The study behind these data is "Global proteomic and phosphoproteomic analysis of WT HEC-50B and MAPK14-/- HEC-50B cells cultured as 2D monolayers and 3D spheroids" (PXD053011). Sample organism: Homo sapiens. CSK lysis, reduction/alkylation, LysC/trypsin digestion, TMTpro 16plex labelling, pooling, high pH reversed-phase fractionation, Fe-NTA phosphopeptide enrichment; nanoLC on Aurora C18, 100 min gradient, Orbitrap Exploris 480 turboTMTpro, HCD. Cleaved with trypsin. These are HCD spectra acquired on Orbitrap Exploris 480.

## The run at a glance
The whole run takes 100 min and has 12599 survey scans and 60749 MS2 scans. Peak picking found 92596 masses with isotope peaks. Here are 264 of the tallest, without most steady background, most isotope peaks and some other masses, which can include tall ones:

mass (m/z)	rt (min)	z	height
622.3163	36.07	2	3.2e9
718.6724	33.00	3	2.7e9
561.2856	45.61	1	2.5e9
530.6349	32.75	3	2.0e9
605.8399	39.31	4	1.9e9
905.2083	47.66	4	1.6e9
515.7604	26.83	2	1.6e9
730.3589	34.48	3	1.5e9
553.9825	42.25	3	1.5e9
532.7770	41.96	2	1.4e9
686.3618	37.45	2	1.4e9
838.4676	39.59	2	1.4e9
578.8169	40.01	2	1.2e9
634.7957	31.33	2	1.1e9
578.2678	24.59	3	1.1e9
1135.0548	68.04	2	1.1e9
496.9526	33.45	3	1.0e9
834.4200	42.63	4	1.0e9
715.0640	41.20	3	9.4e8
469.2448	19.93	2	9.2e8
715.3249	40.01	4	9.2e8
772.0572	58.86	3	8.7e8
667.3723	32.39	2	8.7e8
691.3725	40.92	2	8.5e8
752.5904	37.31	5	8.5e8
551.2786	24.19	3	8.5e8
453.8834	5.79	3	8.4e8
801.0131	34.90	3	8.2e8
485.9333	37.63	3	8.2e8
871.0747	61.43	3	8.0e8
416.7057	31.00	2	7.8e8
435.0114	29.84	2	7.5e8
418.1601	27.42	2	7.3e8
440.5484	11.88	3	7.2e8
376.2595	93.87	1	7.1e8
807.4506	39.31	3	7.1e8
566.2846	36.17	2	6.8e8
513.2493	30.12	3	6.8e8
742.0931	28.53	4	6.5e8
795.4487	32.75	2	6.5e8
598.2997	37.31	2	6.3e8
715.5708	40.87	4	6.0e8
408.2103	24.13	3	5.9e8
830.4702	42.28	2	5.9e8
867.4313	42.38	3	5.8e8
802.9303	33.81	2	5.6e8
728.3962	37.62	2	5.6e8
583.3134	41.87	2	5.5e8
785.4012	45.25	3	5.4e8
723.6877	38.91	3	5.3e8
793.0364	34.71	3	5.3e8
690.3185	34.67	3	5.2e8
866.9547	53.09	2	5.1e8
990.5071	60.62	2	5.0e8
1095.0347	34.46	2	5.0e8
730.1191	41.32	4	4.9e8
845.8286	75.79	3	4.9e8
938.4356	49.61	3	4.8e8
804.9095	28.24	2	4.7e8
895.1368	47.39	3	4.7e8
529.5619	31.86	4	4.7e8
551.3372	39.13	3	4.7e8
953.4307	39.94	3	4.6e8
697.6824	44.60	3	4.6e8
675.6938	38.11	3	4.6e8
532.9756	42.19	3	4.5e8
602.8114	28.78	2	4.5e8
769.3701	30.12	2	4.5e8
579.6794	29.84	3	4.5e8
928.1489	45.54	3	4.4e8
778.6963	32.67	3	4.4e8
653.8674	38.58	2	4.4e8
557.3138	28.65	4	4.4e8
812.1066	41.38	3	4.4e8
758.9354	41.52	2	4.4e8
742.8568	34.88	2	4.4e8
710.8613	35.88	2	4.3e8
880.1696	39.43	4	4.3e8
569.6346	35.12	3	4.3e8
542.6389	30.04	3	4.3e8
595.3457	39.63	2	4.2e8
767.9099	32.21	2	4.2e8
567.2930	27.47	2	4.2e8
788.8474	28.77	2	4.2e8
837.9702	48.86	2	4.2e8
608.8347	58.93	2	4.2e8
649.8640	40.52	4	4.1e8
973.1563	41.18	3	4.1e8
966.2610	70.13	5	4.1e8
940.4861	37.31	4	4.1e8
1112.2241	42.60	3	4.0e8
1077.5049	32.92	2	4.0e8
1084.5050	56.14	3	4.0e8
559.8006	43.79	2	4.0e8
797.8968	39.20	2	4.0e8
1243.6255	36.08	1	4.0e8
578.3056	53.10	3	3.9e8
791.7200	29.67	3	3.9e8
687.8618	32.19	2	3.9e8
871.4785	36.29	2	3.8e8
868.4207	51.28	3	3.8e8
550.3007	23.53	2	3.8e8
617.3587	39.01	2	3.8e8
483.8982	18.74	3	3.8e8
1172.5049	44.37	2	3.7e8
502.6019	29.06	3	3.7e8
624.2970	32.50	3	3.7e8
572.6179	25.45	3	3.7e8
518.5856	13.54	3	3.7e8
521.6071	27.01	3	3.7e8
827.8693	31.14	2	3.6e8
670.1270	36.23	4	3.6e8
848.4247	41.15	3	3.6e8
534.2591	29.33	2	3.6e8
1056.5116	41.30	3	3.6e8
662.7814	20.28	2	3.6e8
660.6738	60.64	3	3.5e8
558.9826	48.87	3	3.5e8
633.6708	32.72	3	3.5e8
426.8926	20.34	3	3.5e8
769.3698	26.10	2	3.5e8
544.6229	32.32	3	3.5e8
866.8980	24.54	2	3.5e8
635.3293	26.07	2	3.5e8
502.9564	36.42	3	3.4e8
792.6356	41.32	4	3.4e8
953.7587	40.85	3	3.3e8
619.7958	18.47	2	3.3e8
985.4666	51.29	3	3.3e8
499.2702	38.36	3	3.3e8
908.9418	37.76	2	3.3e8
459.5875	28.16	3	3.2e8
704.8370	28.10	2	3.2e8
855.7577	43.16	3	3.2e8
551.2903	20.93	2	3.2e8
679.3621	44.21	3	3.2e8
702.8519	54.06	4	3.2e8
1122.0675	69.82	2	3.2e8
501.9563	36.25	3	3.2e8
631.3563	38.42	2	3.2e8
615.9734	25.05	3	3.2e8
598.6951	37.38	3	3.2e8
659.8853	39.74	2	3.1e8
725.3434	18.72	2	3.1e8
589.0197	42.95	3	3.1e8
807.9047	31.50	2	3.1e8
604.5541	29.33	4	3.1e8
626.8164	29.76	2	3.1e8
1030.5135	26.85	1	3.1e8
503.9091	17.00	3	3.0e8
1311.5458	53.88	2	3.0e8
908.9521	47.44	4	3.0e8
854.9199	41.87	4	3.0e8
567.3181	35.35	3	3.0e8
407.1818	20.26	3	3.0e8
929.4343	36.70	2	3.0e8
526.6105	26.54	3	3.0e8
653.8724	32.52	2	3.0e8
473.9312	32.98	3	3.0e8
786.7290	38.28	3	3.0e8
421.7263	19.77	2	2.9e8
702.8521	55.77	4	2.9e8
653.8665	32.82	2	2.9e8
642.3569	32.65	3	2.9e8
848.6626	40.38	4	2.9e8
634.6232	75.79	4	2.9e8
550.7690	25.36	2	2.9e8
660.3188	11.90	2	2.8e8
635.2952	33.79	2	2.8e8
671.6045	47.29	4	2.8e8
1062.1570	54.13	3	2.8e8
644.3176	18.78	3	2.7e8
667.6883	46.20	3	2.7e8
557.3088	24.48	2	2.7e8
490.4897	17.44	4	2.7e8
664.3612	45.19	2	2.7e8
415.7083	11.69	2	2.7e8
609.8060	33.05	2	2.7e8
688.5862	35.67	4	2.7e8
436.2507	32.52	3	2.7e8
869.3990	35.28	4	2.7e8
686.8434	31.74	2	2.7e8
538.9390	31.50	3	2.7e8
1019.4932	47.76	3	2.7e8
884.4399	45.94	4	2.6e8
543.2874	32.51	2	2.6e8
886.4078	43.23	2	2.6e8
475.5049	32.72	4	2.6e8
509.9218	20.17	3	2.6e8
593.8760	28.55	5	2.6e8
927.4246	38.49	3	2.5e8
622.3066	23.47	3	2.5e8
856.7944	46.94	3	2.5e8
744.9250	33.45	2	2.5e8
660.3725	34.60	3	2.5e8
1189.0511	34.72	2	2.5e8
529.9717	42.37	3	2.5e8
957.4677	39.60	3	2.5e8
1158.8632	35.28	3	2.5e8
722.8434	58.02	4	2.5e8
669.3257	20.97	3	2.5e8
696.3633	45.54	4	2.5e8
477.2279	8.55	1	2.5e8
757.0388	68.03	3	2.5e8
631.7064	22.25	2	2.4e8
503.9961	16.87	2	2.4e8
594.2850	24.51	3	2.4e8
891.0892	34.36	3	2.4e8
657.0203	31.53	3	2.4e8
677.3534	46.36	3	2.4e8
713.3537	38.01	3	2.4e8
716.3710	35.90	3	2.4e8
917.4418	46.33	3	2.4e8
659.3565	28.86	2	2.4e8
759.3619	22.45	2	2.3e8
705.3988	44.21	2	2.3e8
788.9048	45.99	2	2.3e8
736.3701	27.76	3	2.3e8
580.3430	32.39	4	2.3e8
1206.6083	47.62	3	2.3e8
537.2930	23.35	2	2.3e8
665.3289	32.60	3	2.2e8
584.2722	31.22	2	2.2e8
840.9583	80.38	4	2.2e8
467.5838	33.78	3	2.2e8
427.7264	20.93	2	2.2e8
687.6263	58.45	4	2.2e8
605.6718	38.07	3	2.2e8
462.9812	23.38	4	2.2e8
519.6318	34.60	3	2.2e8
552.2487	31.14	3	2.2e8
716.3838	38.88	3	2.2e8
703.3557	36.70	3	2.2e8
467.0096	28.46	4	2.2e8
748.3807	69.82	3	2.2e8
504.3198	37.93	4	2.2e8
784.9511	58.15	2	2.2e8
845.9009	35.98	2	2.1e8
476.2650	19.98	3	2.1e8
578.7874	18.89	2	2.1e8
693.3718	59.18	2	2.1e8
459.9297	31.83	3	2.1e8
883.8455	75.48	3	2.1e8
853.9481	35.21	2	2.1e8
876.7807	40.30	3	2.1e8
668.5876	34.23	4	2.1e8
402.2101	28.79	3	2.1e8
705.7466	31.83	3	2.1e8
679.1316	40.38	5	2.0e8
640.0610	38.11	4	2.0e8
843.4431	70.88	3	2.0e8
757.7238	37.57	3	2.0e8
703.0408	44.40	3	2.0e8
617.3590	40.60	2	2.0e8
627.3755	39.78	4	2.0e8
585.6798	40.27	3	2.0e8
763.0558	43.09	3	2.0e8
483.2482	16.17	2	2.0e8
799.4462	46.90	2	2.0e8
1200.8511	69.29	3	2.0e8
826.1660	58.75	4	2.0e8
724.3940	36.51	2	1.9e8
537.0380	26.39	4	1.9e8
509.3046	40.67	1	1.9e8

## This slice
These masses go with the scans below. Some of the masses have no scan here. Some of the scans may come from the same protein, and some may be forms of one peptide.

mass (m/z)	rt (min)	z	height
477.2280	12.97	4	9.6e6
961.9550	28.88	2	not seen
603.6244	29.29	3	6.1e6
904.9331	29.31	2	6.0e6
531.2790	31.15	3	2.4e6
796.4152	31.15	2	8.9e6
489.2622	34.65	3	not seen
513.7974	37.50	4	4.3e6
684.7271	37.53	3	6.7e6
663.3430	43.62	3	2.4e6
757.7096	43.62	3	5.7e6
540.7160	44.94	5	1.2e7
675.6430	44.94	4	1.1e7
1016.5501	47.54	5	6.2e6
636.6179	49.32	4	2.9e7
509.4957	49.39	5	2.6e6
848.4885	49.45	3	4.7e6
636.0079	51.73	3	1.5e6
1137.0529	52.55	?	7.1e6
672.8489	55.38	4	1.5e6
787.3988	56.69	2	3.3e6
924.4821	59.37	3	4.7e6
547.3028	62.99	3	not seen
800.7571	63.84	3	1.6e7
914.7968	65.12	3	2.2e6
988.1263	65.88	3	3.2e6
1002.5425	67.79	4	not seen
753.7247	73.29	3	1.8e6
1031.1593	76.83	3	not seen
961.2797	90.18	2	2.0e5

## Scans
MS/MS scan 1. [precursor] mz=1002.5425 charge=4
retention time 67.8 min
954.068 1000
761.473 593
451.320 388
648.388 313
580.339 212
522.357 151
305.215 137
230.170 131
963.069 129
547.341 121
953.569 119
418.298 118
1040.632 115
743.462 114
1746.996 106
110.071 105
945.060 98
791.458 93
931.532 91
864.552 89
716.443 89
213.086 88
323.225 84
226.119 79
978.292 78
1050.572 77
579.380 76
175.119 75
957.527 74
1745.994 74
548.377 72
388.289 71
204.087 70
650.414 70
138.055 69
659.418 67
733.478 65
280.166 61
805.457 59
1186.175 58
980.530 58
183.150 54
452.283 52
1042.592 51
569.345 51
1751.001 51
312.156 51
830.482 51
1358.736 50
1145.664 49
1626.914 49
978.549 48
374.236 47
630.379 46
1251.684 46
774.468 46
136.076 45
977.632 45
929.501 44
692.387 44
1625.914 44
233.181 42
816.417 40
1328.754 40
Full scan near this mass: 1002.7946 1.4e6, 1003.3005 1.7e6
Assignment: [+304.2071]-LETLPLS[+79.9663]PGSGAEPDTK[+304.2071]PVFHTLTNGHAK[+304.2071]
Conf.: 95%
Protein: Hepatocyte nuclear factor 1-beta (HNF1B, P35680)
Explained peaks: 110.071 imm(H); 305.215 cleaved tag; 418.298 b1; 451.320 y1; 522.357 y2; 547.341 b2; 630.379 b3-18; 648.388 b3; 659.418 y3; 716.443 y4; 733.478 a4; 743.462 b4-18; 761.473 b4; 830.482 y5; 931.532 y6; 1040.632 b7-98; 1145.664 y8; 1186.175 y16^2+; 1625.914 y12; 1626.914 y12 isotope

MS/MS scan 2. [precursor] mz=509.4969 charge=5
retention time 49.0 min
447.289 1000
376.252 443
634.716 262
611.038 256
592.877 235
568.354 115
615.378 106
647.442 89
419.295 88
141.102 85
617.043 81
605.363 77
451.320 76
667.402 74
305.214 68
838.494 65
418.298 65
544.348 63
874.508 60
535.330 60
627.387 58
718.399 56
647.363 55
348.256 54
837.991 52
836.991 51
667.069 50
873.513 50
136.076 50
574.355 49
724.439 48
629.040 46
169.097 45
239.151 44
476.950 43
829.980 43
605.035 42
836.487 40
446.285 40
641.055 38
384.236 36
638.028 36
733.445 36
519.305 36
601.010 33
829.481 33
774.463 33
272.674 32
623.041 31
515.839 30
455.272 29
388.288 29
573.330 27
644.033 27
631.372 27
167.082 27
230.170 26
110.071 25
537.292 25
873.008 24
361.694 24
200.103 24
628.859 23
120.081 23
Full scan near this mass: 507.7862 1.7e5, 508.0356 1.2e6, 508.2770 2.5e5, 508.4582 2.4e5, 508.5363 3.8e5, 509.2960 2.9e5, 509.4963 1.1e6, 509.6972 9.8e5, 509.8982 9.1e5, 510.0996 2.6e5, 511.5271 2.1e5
Assignment: [+304.2071]-AAPAQVRPPS[+79.9663]PGNIRPVK[+304.2071]
Conf.: 99%
Protein: Ensconsin (MAP7, Q14244)
Explained peaks: 141.102 int(AP-28); 169.097 int(AP); 200.103 int(AQ); 305.214 cleaved tag; 348.256 a1; 376.252 b1; 384.236 int(QVR); 419.295 a2; 447.289 b2; 451.320 y1; 455.272 int(AQVR); 515.839 y6^2+; 592.877 y8^2+; 601.010 y13^3+; 615.378 b4; 627.387 y9-98^2+; 631.372 b10-98^2+; 647.442 y3; 724.439 y11-98^2+

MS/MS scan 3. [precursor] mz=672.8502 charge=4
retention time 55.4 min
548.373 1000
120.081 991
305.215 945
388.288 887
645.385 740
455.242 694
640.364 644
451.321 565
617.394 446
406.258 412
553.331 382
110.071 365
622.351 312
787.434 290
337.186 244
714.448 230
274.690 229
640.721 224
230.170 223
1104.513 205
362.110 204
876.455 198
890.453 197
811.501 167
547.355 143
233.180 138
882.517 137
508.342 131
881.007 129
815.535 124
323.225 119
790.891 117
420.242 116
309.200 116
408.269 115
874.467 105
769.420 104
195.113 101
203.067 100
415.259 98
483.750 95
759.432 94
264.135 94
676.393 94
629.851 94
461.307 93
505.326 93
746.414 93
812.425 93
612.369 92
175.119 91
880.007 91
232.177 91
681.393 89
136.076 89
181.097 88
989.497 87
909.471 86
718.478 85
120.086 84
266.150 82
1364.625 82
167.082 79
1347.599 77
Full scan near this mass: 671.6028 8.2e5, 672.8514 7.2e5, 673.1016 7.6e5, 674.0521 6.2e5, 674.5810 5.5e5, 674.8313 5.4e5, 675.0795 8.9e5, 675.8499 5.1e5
Assignment: [+304.2071]-TFSFSDDENK[+304.2071]PPS[+79.9663]PK[+304.2071]
Conf.: 99%
Protein: Scm-like with four MBT domains protein 1 (SFMBT1, Q9UHJ3)
Explained peaks: 120.081 imm(F); 195.113 int(PP); 203.067 int(SD); 274.690 y2^2+; 305.215 cleaved tag; 309.200 y3-98^2+; 362.110 int(PPS[+79.9663]); 406.258 b1; 451.321 y1; 455.242 y5^2+; 547.355 int(NK[+304.2071]); 548.373 y2; 553.331 b2; 612.369 a3; 617.394 y3-98; 622.351 b3-18; 640.364 b3; 676.393 int(ENK[+304.2071]); 714.448 y4-98; 759.432 a4; 769.420 b4-18; 787.434 b4; 811.501 y5-98; 812.425 y4; 874.467 b5; 890.453 b10^2+; 909.471 y5; 989.497 b6; 1104.513 b7; 1347.599 b9

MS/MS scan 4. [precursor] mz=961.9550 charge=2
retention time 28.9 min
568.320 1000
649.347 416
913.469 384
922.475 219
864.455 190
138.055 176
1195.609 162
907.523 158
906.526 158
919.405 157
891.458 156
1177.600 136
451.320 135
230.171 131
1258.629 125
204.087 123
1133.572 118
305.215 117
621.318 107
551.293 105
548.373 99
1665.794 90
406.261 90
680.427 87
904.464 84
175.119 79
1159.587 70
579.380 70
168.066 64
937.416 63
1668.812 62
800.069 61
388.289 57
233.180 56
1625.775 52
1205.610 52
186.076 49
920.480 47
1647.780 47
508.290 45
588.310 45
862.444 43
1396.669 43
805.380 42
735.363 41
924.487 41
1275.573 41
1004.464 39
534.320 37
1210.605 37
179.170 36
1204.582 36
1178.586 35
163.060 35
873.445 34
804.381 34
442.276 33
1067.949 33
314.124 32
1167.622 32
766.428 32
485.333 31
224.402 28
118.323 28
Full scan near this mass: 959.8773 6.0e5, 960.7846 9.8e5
Assignment: [+304.2071]-NSDGGS[+79.9663]DPETQK[+304.2071]
Conf.: 90%
Protein: WW domain-binding protein 4 (WBP4, O75554)
Explained peaks: 305.215 cleaved tag; 451.320 y1; 579.380 y2; 621.318 b3; 680.427 y3; 735.363 b5; 804.381 b6-98; 906.526 y5; 907.523 y5 isotope; 919.405 b7-98

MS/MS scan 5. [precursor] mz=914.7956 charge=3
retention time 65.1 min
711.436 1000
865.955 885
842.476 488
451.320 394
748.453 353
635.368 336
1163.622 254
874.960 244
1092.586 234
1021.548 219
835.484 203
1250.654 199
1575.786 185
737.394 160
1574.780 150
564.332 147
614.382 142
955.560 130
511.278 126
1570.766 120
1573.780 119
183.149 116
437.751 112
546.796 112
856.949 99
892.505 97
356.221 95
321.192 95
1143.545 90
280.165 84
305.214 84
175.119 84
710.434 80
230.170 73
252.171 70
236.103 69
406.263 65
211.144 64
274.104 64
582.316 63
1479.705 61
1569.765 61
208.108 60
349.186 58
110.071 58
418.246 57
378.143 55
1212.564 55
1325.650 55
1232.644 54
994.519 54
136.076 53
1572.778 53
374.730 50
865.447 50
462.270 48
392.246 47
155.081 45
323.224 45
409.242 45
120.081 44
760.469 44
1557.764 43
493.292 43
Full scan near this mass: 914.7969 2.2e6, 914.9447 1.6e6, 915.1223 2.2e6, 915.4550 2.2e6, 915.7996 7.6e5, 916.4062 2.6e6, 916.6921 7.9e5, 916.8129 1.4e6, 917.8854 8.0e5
Assignment: [+304.2071]-STAALSGEAASC[+57.0215]S[+79.9663]PIIMPYK[+304.2071]
Conf.: 98%
Protein: Ensconsin (MAP7, Q14244)
Explained peaks: 136.076 imm(Y); 183.149 int(PI-28); 211.144 int(PI); 274.104 int(SGE); 305.214 cleaved tag; 356.221 y3^2+; 378.143 int(S[+79.9663]PI); 392.246 b1; 451.320 y1; 493.292 b2; 564.332 b3; 614.382 y2; 635.368 b4; 711.436 y3; 748.453 b5; 835.484 b6; 842.476 y4; 892.505 b7; 955.560 y5; 1021.548 b8; 1092.586 b9; 1163.622 b10; 1232.644 b11-18; 1250.654 b11; 1479.705 b13-98

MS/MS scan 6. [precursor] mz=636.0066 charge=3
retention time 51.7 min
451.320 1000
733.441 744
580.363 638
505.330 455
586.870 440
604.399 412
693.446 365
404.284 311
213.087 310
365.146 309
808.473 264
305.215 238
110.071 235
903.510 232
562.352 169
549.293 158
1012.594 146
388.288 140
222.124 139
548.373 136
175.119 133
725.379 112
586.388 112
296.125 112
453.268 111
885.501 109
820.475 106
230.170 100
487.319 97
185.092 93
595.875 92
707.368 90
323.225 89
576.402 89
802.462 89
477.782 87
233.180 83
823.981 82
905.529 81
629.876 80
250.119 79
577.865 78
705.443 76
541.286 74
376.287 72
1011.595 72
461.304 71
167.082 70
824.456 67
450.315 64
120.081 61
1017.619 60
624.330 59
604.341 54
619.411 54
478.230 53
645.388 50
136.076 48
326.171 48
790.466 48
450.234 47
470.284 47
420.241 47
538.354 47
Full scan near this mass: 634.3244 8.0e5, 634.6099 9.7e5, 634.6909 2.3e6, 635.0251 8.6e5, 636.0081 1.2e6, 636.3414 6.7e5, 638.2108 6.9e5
Assignment: [+304.2071]-VTVEST[+79.9663]PDLEK[+304.2071]
Conf.: 95%
Protein: Ensconsin (MAP7, Q14244)
Explained peaks: 185.092 int(PD-28); 213.087 int(PD); 305.215 cleaved tag; 326.171 int(PDL); 376.287 a1; 404.284 b1; 451.320 y1; 453.268 y5^2+; 487.319 b2-18; 505.330 b2; 562.352 y2-18; 576.402 a3; 580.363 y2; 586.388 b3-18; 604.399 b3; 693.446 y3; 705.443 a4; 733.441 b4; 790.466 y4-18; 802.462 b5-18; 808.473 y4; 820.475 b5; 903.510 b6-98; 905.529 y5

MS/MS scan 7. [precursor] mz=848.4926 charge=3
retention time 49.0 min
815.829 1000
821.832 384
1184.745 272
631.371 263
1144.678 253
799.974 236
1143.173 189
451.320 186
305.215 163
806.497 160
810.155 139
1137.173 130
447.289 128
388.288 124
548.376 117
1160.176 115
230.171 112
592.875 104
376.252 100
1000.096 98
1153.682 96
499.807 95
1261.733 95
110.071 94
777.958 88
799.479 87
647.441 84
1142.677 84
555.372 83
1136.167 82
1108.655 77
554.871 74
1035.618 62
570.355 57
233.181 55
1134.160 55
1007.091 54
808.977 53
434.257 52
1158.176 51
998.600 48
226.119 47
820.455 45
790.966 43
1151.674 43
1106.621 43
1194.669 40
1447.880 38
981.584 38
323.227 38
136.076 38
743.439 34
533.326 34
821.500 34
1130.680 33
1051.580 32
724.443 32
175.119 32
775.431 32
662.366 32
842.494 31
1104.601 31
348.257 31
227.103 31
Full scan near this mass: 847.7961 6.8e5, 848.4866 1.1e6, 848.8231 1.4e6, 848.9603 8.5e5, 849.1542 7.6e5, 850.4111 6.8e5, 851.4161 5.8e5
Same neutral mass as scan 2, at another charge and at about the same time. Recurring here: scan 2's b1, b2, y1, y3 and y8^2+.
Assignment: [+304.2071]-AAPAQVRPPS[+79.9663]PGNIRPVK[+304.2071]
Conf.: 90%
Protein: Ensconsin (MAP7, Q14244)
Explained peaks: 305.215 cleaved tag; 348.257 a1; 376.252 b1; 447.289 b2; 451.320 y1; 499.807 b7^2+; 592.875 y8^2+; 631.371 b10-98^2+; 647.441 y3; 724.443 y11-98^2+; 743.439 b5; 815.829 p-98^3+; 981.584 b7-17; 998.600 b7; 1000.096 y16-98^2+; 1035.618 y17-98^2+; 1184.745 y8; 1261.733 b10-98; 1447.880 y11-98

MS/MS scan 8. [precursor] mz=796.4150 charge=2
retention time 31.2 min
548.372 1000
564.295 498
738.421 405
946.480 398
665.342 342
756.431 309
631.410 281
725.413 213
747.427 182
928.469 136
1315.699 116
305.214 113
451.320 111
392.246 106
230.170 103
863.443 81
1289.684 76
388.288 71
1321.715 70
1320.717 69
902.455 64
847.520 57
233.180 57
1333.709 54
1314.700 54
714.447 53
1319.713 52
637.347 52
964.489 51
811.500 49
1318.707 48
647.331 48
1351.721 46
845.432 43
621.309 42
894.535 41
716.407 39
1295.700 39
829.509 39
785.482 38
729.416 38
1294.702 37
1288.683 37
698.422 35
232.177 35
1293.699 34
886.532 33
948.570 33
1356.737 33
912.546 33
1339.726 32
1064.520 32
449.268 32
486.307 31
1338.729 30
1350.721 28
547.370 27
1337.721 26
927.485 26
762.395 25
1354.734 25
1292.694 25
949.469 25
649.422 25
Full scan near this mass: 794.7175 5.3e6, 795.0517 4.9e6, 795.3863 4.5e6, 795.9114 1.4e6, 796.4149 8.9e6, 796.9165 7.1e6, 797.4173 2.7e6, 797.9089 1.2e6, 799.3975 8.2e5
Assignment: [+304.2071]-SGDTPTT[+79.9663]PK[+304.2071]
Conf.: 95%
Protein: Calcineurin-binding protein cabin-1 (CABIN1, Q9Y6J0)
Explained peaks: 305.214 cleaved tag; 392.246 b1; 449.268 b2; 451.320 y1; 548.372 y2; 564.295 b3; 631.410 y3-98; 637.347 a4; 647.331 b4-18; 665.342 b4; 747.427 p-98^2+; 762.395 b5; 829.509 y5-98; 845.432 b6-18; 863.443 b6; 927.485 y5; 946.480 b7-98

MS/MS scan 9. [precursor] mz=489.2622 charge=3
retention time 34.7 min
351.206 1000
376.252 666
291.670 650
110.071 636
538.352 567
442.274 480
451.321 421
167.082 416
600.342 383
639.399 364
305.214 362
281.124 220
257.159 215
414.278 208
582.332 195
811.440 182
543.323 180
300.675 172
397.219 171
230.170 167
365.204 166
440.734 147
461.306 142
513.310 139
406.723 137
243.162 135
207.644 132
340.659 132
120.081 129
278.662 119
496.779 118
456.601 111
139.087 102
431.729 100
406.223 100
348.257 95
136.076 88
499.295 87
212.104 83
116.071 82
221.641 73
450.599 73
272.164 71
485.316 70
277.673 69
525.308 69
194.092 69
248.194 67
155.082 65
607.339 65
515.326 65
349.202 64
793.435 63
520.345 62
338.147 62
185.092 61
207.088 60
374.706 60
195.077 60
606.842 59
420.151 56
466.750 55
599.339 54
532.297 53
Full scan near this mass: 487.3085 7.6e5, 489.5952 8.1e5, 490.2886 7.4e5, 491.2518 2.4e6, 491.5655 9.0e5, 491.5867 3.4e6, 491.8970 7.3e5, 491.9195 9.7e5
Assignment: [+304.2071]-AHS[+79.9663]FTSK[+304.2071]
Conf.: 90%
Protein: SH3 domain-binding protein 2 (SH3BP2, P78314)
Explained peaks: 110.071 imm(H); 120.081 imm(F); 257.159 b2^2+; 291.670 b3-98^2+; 305.214 cleaved tag; 340.659 b3^2+; 348.257 a1; 365.204 b4-98^2+; 376.252 b1; 451.321 y1; 456.601 p-98^3+; 485.316 a2; 496.779 y6-98^2+; 513.310 b2; 520.345 y2-18; 538.352 y2; 582.332 b3-98; 639.399 y3

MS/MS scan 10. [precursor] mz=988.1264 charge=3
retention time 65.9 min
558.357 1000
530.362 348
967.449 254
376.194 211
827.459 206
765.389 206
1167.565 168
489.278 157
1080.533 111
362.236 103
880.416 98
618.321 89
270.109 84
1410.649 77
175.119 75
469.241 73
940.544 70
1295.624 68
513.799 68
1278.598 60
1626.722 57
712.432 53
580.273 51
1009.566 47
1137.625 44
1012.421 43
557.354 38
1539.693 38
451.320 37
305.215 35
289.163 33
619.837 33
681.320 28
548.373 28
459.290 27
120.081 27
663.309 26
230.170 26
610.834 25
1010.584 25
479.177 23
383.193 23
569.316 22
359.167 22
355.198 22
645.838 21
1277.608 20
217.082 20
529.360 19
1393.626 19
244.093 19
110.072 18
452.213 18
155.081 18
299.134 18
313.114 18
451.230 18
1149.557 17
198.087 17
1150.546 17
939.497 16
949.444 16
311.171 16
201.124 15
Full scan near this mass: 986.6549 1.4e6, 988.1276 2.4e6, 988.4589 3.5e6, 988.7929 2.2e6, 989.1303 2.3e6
Assignment: [+304.2071]-GPVPGDLS[+79.9663]QTSEDQSLSDFEISNR
Conf.: 98%
Protein: Sorting nexin-29 (SNX29, Q8TEQ0)
Explained peaks: 120.081 imm(F); 155.081 int(PG); 175.119 y1; 201.124 int(SL); 217.082 int(SE); 244.093 int(DQ); 270.109 int(PGD); 289.163 y2; 305.215 cleaved tag; 359.167 y3-17; 362.236 b1; 376.194 y3; 383.193 int(PGDL); 459.290 b2; 479.177 int(SDFE); 489.278 y4; 530.362 a3; 558.357 b3; 618.321 y5; 712.432 b5; 765.389 y6; 827.459 b6; 880.416 y7; 940.544 b7; 949.444 y8-18; 967.449 y8; 1009.566 b8-98; 1080.533 y9; 1137.625 b9-98; 1149.557 y10-18; 1150.546 y10-17; 1167.565 y10; 1277.608 y11-18; 1278.598 y11-17; 1295.624 y11; 1393.626 y12-17; 1410.649 y12; 1539.693 y13; 1626.722 y14

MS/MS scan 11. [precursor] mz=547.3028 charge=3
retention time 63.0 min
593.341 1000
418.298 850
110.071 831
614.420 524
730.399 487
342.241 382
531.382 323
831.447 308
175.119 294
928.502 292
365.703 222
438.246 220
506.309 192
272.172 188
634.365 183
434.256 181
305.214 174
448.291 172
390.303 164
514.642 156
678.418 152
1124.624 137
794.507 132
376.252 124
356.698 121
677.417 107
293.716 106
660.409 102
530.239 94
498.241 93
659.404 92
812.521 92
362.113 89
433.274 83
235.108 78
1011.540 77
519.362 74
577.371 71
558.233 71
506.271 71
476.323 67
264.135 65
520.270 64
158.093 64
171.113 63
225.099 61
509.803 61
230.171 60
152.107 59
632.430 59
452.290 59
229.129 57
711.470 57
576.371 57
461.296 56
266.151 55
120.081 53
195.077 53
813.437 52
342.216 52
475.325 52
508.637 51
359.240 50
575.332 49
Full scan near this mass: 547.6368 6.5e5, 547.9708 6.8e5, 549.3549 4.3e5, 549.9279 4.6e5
Assignment: [+304.2071]-LLT[+79.9663]PTHSFLAR
Conf.: 99%
Protein: Ensconsin (MAP7, Q14244)
Explained peaks: 110.071 imm(H); 120.081 imm(F); 158.093 y1-17; 175.119 y1; 225.099 int(HS); 229.129 y2-17; 235.108 int(SF); 305.214 cleaved tag; 342.216 y3-17; 356.698 y6-18^2+; 359.240 y3; 365.703 y6^2+; 390.303 a1; 418.298 b1; 506.271 y9-98^2+; 506.309 y4; 514.642 p-98^3+; 531.382 b2; 575.332 y5-18; 593.341 y5; 614.420 b3-98; 711.470 b4-98; 730.399 y6; 812.521 b5-98; 813.437 y7-18; 831.447 y7; 928.502 y8; 1011.540 y9-98; 1124.624 y10-98

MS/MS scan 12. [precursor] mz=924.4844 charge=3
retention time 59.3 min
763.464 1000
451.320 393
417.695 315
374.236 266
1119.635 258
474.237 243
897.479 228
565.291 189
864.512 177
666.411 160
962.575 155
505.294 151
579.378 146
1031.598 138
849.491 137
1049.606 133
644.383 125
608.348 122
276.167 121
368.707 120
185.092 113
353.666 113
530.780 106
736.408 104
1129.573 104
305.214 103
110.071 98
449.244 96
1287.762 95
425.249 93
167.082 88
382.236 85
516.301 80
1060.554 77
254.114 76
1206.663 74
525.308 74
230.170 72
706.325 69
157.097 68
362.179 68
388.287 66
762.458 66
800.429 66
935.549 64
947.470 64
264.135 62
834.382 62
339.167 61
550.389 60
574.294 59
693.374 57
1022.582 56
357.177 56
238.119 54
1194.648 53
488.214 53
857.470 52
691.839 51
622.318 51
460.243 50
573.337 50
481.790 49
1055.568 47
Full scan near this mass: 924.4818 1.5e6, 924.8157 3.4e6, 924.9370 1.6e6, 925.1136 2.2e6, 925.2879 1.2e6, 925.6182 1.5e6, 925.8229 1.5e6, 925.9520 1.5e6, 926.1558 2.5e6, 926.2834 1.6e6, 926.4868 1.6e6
Assignment: [+304.2071]-S[+79.9663]PHQLLSPSSFSPSATPSQK[+304.2071]
Conf.: 99%
Protein: DNA polymerase alpha subunit B (POLA2, Q14181)
Explained peaks: 110.071 imm(H); 157.097 int(SP-28); 167.082 int(SP-18); 185.092 int(SP); 305.214 cleaved tag; 353.666 b3^2+; 357.177 int(PSAT); 368.707 b4-98^2+; 382.236 y4^2+; 417.695 b4^2+; 425.249 b5-98^2+; 451.320 y1; 474.237 b5^2+; 481.790 b6-98^2+; 525.308 b7-98^2+; 530.780 b6^2+; 565.291 b7-18^2+; 574.294 b7^2+; 579.378 y2; 608.348 b3-98; 666.411 y3; 706.325 b3; 736.408 b4-98; 763.464 y4; 834.382 b4; 849.491 b5-98; 864.512 y5; 935.549 y6; 947.470 b5; 962.575 b6-98; 1022.582 y7; 1049.606 b7-98; 1060.554 b6; 1119.635 y8; 1129.573 b7-18; 1206.663 y9

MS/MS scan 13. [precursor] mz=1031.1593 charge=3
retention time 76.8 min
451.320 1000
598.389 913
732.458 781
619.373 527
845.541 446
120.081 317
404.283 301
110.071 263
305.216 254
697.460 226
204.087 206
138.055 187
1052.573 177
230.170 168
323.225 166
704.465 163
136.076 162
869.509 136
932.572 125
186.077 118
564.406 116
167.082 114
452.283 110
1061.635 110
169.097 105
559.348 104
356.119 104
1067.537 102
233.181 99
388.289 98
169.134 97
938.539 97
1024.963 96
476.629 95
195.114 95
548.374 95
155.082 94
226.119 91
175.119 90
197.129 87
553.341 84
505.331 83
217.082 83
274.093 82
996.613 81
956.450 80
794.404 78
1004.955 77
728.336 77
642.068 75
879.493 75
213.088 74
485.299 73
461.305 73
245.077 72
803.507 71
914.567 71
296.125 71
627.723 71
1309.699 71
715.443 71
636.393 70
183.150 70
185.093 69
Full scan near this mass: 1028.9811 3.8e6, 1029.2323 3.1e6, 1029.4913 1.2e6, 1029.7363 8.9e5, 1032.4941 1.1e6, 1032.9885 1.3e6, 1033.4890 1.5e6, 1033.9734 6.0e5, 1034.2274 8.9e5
Assignment: [+304.2071]-VTNIISFDDEEDEQNS[+79.9663]GDVFK[+304.2071] isolated at M+2
Conf.: 98%
Protein: Sorting nexin-29 (SNX29, Q8TEQ0)
Explained peaks: 120.081 imm(F); 217.082 int(DE-28); 245.077 int(DE); 305.216 cleaved tag; 404.283 b1; 451.320 y1; 505.331 b2; 598.389 y2; 619.373 b3; 697.460 y3; 704.465 a4; 732.458 b4; 845.541 b5; 869.509 y5; 914.567 b6-18; 932.572 b6; 1052.573 y7-98; 1061.635 b7-18; 1309.699 b9

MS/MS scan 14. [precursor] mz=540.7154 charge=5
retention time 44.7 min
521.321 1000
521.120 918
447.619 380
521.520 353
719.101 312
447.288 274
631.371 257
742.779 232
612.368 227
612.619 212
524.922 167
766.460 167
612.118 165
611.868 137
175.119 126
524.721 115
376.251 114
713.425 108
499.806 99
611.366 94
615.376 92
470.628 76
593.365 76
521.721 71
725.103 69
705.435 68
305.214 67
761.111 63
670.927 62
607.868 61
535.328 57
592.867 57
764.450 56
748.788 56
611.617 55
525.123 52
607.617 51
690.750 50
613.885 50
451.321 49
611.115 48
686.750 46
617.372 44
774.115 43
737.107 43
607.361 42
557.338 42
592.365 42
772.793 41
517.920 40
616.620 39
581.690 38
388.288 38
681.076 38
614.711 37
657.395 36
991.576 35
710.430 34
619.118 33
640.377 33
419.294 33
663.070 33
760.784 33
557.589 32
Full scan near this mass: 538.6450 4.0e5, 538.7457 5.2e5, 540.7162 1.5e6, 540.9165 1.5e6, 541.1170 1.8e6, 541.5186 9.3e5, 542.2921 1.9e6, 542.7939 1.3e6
Against scan 7, the neutral mass is about 156.08 Da heavier. The peaks in common include scan 7's b1, b2 and b7^2+. Moved by the same mass, divided by the ion's charge: that scan's y8^2+ to 670.927 (y9^2+ here).
Assignment: [+304.2071]-AAPAQVRPPS[+79.9663]PGNIRPVK[+304.2071]R
Conf.: 90%
Protein: Ensconsin (MAP7, Q14244)
Explained peaks: 175.119 y1; 305.214 cleaved tag; 376.251 b1; 419.294 a2; 447.288 b2; 447.619 y9^3+; 499.806 b7^2+; 521.120 p-98^5+; 521.321 p-98^5+ isotope; 521.520 p-98^5+ 2nd isotope; 521.721 p-98^5+ 3rd isotope; 613.885 y8-17^2+; 615.376 b4; 631.371 b10-98^2+; 670.927 y9^2+; 705.435 y10-98^2+

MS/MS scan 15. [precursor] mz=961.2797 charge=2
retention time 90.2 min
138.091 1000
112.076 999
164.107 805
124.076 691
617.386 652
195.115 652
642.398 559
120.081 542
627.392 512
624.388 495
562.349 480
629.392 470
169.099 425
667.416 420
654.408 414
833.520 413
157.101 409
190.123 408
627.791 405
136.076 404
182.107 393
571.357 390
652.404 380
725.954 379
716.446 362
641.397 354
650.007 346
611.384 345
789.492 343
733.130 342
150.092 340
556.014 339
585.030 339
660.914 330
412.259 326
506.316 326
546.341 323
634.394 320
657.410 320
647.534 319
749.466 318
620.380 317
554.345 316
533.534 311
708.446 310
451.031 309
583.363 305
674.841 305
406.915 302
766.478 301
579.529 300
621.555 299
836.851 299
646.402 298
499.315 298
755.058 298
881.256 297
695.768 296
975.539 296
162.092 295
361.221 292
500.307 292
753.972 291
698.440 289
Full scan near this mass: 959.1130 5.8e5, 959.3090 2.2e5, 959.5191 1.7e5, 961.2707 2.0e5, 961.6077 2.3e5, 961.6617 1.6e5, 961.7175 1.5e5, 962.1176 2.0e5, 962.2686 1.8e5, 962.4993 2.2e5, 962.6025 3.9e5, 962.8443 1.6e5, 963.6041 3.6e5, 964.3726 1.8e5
Assignment: unidentified

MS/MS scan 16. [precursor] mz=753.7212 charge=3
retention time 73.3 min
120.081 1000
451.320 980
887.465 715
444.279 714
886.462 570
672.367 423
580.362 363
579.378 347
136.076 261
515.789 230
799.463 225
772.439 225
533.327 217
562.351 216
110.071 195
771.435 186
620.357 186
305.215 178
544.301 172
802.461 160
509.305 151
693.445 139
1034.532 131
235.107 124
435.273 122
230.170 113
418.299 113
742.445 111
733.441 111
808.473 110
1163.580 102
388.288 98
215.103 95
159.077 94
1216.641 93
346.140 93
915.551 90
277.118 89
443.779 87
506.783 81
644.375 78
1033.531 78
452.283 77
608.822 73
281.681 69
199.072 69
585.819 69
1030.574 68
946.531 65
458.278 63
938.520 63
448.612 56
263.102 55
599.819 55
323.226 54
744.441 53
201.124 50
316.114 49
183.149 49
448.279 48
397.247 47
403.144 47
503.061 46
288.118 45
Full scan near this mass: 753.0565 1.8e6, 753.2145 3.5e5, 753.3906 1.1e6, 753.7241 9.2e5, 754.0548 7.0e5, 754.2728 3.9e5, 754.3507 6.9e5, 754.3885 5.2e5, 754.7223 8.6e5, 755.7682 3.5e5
Assignment: [+304.2071]-IDSLS[+79.9663]LNGEFGYQK[+304.2071]
Conf.: 99%
Protein: Sorting nexin-29 (SNX29, Q8TEQ0)
Explained peaks: 120.081 imm(F); 136.076 imm(Y); 281.681 y2-17^2+; 305.215 cleaved tag; 418.299 b1; 451.320 y1; 533.327 b2; 562.351 y2-17; 579.378 y2; 620.357 b3; 733.441 b4; 742.445 y3; 799.463 y4; 802.461 b5-98; 915.551 b6-98; 946.531 y5
Likely co-fragmented peptide: [+304.2071]-FGYVDFESAEDLEK[+304.2071] [z=3] - 509.305 b2; 580.362 y2; 672.367 b3; 693.445 y3; 771.435 b4; 808.473 y4; 886.462 b5; 1033.531 b6

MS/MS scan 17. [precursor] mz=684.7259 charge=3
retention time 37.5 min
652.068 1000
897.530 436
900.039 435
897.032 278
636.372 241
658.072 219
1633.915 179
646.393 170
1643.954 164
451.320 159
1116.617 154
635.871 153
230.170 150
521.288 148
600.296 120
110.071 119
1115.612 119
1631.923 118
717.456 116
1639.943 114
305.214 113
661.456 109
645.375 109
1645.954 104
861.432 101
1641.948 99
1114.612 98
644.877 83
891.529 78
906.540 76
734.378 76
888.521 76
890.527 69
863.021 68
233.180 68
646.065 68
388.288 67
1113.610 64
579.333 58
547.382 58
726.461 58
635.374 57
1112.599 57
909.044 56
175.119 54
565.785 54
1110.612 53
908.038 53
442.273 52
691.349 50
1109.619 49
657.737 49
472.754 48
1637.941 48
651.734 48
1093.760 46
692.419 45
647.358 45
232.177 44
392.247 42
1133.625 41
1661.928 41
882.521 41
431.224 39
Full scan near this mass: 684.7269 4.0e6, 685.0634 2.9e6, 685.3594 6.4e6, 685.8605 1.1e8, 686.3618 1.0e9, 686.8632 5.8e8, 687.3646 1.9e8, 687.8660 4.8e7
Assignment: [+304.2071]-TDS[+79.9663]RDK[+304.2071]PLK[+304.2071]
Conf.: 95%
Protein: Peptidyl-prolyl cis-trans isomerase B (PPIB, P23284)
Explained peaks: 305.214 cleaved tag; 431.224 b5-98^2+; 451.320 y1; 521.288 b2; 547.382 y4^2+; 652.068 p-98^3+; 661.456 y3; 717.456 y7-98^2+; 861.432 b5-98; 1093.760 y4

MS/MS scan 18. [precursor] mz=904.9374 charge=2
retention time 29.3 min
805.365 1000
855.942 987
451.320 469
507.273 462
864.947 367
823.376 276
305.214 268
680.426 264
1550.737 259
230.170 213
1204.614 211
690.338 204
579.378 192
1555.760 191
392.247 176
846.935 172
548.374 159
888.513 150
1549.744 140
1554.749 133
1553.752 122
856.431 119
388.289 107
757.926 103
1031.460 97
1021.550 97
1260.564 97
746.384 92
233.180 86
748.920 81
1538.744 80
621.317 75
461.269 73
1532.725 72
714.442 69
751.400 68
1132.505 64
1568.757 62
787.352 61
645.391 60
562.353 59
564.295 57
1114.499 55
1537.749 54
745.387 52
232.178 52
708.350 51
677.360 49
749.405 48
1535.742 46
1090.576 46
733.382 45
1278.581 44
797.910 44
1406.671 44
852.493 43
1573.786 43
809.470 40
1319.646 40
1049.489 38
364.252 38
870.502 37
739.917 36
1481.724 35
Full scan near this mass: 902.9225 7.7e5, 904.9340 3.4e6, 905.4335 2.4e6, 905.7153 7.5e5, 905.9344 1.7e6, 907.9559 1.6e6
Compared with scan 4, this peptide measures about 114.04 Da lighter. Shared peaks include scan 4's y1, y2 and y3. Shifted by that mass: that scan's b3 to 507.273 (b2 here), b5 to 621.317 (b4 here).
Assignment: [+304.2071]-SDGGS[+79.9663]DPETQK[+304.2071]
Conf.: 99%
Protein: WW domain-binding protein 4 (WBP4, O75554)
Explained peaks: 305.214 cleaved tag; 364.252 a1; 392.247 b1; 451.320 y1; 507.273 b2; 562.353 y2-17; 564.295 b3; 579.378 y2; 621.317 b4; 680.426 y3; 690.338 b5-98; 805.365 b6-98; 809.470 y4; 855.942 p-98^2+; 888.513 y5-18; 1021.550 y6; 1031.460 b8-98; 1090.576 y7-98; 1132.505 b9-98; 1204.614 y9-98; 1260.564 b10-98; 1319.646 y10-98

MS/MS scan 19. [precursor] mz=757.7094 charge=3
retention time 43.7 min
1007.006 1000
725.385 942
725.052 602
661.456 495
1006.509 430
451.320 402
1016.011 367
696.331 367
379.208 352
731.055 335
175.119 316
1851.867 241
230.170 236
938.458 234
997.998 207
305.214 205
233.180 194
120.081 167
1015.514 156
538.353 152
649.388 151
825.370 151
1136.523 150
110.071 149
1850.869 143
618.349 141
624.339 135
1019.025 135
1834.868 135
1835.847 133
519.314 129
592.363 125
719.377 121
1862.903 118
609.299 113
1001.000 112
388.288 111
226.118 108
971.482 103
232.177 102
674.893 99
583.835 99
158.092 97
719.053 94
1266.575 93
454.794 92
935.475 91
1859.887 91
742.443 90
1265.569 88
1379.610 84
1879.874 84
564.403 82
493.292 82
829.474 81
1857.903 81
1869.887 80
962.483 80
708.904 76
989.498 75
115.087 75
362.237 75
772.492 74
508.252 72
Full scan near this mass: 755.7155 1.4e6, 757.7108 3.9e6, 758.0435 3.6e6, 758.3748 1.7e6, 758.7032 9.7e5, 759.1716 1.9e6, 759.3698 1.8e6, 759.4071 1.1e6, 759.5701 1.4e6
Assignment: [+304.2071]-GK[+304.2071]NEES[+79.9663]LESTEGFR
Conf.: 99%
Protein: Calcineurin-binding protein cabin-1 (CABIN1, Q9Y6J0)
Explained peaks: 120.081 imm(F); 158.092 y1-17; 175.119 y1; 305.214 cleaved tag; 362.237 b1; 379.208 y3; 454.794 b3^2+; 508.252 y4; 519.314 b4^2+; 583.835 b5^2+; 609.299 y5; 618.349 b6-98^2+; 674.893 b7-98^2+; 696.331 y6; 725.052 p-98^3+; 725.385 p-98^3+ isotope; 825.370 y7; 938.458 y8; 1136.523 y10-98; 1265.569 y11-98; 1266.575 y11-98 isotope; 1379.610 y12-98

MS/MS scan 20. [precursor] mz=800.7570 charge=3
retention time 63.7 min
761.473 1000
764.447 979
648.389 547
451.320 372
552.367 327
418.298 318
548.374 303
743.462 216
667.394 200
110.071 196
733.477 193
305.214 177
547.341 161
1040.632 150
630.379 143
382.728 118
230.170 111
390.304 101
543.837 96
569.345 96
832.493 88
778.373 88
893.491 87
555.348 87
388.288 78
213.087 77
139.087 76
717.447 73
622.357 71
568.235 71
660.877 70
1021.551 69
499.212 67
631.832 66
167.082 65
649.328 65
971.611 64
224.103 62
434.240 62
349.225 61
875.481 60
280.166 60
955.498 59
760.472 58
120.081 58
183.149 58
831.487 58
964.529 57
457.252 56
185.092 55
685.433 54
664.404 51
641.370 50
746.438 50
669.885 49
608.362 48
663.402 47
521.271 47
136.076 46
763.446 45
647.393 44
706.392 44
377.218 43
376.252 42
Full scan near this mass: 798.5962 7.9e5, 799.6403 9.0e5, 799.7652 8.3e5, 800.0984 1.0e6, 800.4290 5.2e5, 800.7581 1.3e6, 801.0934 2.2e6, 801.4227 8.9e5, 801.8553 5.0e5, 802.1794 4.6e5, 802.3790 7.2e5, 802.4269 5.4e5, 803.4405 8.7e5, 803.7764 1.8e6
Compared with scan 1, the neutral mass is about 1606.89 Da lighter. Recurring here: that scan's b1, b2, b3, b4 and y1. Shifted by that mass, divided by the ion's charge: scan 1's y16^2+ to 382.728 (y4^2+ here).
Assignment: [+304.2071]-LETLPLS[+79.9663]PGSGAEPDTK[+304.2071]
Conf.: 99%
Protein: Hepatocyte nuclear factor 1-beta (HNF1B, P35680)
Explained peaks: 185.092 int(PD-28); 213.087 int(PD); 305.214 cleaved tag; 382.728 y4^2+; 390.304 a1; 418.298 b1; 451.320 y1; 499.212 int(PGSGAE); 547.341 b2; 552.367 y2; 630.379 b3-18; 631.832 y10^2+; 648.389 b3; 667.394 y3; 733.477 a4; 743.462 b4-18; 746.438 y4-18; 761.473 b4; 764.447 y4; 875.481 y5-18; 893.491 y5; 964.529 y6; 971.611 b6; 1021.551 y7; 1040.632 b7-98

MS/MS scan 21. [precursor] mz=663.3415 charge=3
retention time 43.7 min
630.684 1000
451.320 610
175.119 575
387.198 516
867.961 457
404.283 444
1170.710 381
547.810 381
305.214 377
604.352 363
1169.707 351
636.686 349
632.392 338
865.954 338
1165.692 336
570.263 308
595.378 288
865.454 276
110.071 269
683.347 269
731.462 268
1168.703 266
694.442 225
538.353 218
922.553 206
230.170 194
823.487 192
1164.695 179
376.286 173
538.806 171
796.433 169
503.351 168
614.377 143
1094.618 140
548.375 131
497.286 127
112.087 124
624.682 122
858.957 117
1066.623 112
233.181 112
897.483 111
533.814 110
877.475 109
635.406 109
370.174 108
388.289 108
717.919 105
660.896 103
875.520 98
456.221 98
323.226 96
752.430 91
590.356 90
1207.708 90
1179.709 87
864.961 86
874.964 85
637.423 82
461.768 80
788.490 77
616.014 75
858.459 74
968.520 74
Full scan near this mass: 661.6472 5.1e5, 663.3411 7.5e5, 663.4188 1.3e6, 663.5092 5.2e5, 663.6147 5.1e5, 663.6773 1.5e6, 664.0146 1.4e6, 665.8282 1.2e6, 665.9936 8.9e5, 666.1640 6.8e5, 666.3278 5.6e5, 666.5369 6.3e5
Assignment: [+304.2071]-RLSSSSATLLNS[+79.9663]PDR
Conf.: 99%
Protein: Ensconsin (MAP7, Q14244)
Explained peaks: 112.087 imm(R-17); 175.119 y1; 305.214 cleaved tag; 370.174 y3-17; 387.198 y3; 456.221 y4-98; 461.768 b6^2+; 497.286 b7^2+; 538.806 b8-18^2+; 547.810 b8^2+; 570.263 y5-98; 604.352 b9^2+; 630.684 p-98^3+; 660.896 b10^2+; 683.347 y6-98; 717.919 b11^2+; 752.430 b12-98^2+; 796.433 y7-98; 858.459 b14-98^2+; 858.957 b14-98^2+ isotope; 897.483 y8-98; 968.520 y9-98; 1066.623 a8; 1094.618 b8; 1179.709 a9; 1207.708 b9

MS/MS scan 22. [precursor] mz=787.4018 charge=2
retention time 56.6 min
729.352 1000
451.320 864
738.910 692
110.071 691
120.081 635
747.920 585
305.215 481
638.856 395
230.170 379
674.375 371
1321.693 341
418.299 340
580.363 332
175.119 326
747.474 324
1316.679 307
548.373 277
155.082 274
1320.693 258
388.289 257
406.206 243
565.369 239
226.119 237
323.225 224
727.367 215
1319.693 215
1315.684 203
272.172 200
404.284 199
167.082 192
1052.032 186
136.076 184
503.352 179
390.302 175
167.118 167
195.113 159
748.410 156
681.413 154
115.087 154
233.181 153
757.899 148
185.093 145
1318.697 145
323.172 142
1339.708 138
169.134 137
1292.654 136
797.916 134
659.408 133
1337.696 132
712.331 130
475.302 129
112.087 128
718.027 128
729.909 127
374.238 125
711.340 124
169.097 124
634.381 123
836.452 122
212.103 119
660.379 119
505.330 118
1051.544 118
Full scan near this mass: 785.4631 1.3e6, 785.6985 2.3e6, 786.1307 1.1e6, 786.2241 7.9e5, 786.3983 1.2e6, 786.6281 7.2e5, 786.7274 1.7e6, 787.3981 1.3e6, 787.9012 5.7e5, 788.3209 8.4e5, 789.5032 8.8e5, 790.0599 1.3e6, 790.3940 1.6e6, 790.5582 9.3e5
Assignment: [+304.2071]-LFVT[+79.9663]PPEGSSR
Conf.: 99%
Protein: Ensconsin (MAP7, Q14244)
Explained peaks: 112.087 imm(R-17); 120.081 imm(F); 175.119 y1; 305.215 cleaved tag; 390.302 a1; 406.206 y4; 418.299 b1; 565.369 b2; 711.340 y7-18; 712.331 y7-17; 729.352 y7; 747.474 b4-98

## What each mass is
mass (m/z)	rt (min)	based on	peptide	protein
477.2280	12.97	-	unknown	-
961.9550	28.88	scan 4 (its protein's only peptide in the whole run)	[+304.2071]-NSDGGS[+79.9663]DPETQK[+304.2071]	WBP4 (rests on one peptide)
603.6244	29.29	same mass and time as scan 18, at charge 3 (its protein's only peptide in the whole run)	[+304.2071]-SDGGS[+79.9663]DPETQK[+304.2071]	WBP4 (rests on one peptide)
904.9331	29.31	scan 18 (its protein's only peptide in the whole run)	[+304.2071]-SDGGS[+79.9663]DPETQK[+304.2071]	WBP4 (rests on one peptide)
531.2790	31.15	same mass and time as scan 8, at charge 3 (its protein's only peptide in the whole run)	[+304.2071]-SGDTPTT[+79.9663]PK[+304.2071]	CABIN1 (rests on one peptide)
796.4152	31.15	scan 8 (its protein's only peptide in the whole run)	[+304.2071]-SGDTPTT[+79.9663]PK[+304.2071]	CABIN1 (rests on one peptide)
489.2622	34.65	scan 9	[+304.2071]-AHS[+79.9663]FTSK[+304.2071]	SH3BP2
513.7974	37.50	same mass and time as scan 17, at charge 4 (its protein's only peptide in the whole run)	[+304.2071]-TDS[+79.9663]RDK[+304.2071]PLK[+304.2071]	PPIB (rests on one peptide)
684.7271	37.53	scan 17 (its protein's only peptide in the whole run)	[+304.2071]-TDS[+79.9663]RDK[+304.2071]PLK[+304.2071]	PPIB (rests on one peptide)
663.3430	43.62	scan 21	[+304.2071]-RLSSSSATLLNS[+79.9663]PDR	MAP7
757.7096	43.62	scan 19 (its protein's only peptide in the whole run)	[+304.2071]-GK[+304.2071]NEES[+79.9663]LESTEGFR	CABIN1 (rests on one peptide)
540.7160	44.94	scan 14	[+304.2071]-AAPAQVRPPS[+79.9663]PGNIRPVK[+304.2071]R	MAP7
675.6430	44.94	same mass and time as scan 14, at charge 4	[+304.2071]-AAPAQVRPPS[+79.9663]PGNIRPVK[+304.2071]R	MAP7
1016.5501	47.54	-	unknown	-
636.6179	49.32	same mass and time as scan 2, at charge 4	[+304.2071]-AAPAQVRPPS[+79.9663]PGNIRPVK[+304.2071]	MAP7
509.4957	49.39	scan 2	[+304.2071]-AAPAQVRPPS[+79.9663]PGNIRPVK[+304.2071]	MAP7
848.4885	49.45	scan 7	[+304.2071]-AAPAQVRPPS[+79.9663]PGNIRPVK[+304.2071]	MAP7
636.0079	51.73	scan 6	[+304.2071]-VTVEST[+79.9663]PDLEK[+304.2071]	MAP7
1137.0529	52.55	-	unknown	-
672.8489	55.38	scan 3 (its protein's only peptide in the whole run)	[+304.2071]-TFSFSDDENK[+304.2071]PPS[+79.9663]PK[+304.2071]	SFMBT1 (rests on one peptide)
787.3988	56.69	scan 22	[+304.2071]-LFVT[+79.9663]PPEGSSR	MAP7
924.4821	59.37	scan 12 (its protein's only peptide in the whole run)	[+304.2071]-S[+79.9663]PHQLLSPSSFSPSATPSQK[+304.2071]	POLA2 (rests on one peptide)
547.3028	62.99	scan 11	[+304.2071]-LLT[+79.9663]PTHSFLAR	MAP7
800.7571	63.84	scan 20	[+304.2071]-LETLPLS[+79.9663]PGSGAEPDTK[+304.2071]	HNF1B
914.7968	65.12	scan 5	[+304.2071]-STAALSGEAASC[+57.0215]S[+79.9663]PIIMPYK[+304.2071]	MAP7
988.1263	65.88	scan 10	[+304.2071]-GPVPGDLS[+79.9663]QTSEDQSLSDFEISNR	SNX29
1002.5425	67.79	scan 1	[+304.2071]-LETLPLS[+79.9663]PGSGAEPDTK[+304.2071]PVFHTLTNGHAK[+304.2071]	HNF1B
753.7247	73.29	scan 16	[+304.2071]-IDSLS[+79.9663]LNGEFGYQK[+304.2071]	SNX29
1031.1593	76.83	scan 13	[+304.2071]-VTNIISFDDEEDEQNS[+79.9663]GDVFK[+304.2071] isolated at M+2	SNX29
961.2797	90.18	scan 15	unknown	-

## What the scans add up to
- Scans 1 and 20: 2 peptides of Hepatocyte nuclear factor 1-beta (HNF1B, P35680). These scans cover residues 43-71 of its 557 residues.
- Scans 2, 5, 6, 7, 11, 14, 21 and 22: 7 peptides of Ensconsin (MAP7, Q14244). These scans cover residues 198-212, 229-239, 242-261, 274-284, 356-374 and 668-678 of its 749 residues.
- Scans 4 and 18: 2 peptides of WW domain-binding protein 4 (WBP4, O75554). These scans cover residues 257-268 of its 376 residues.
- Scans 8 and 19: 2 peptides of Calcineurin-binding protein cabin-1 (CABIN1, Q9Y6J0). These scans cover residues 1434-1447 and 1921-1929 of its 2220 residues.
- Scans 10, 13 and 16: 3 peptides of Sorting nexin-29 (SNX29, Q8TEQ0). These scans cover residues 263-283, 326-339 and 632-655 of its 813 residues.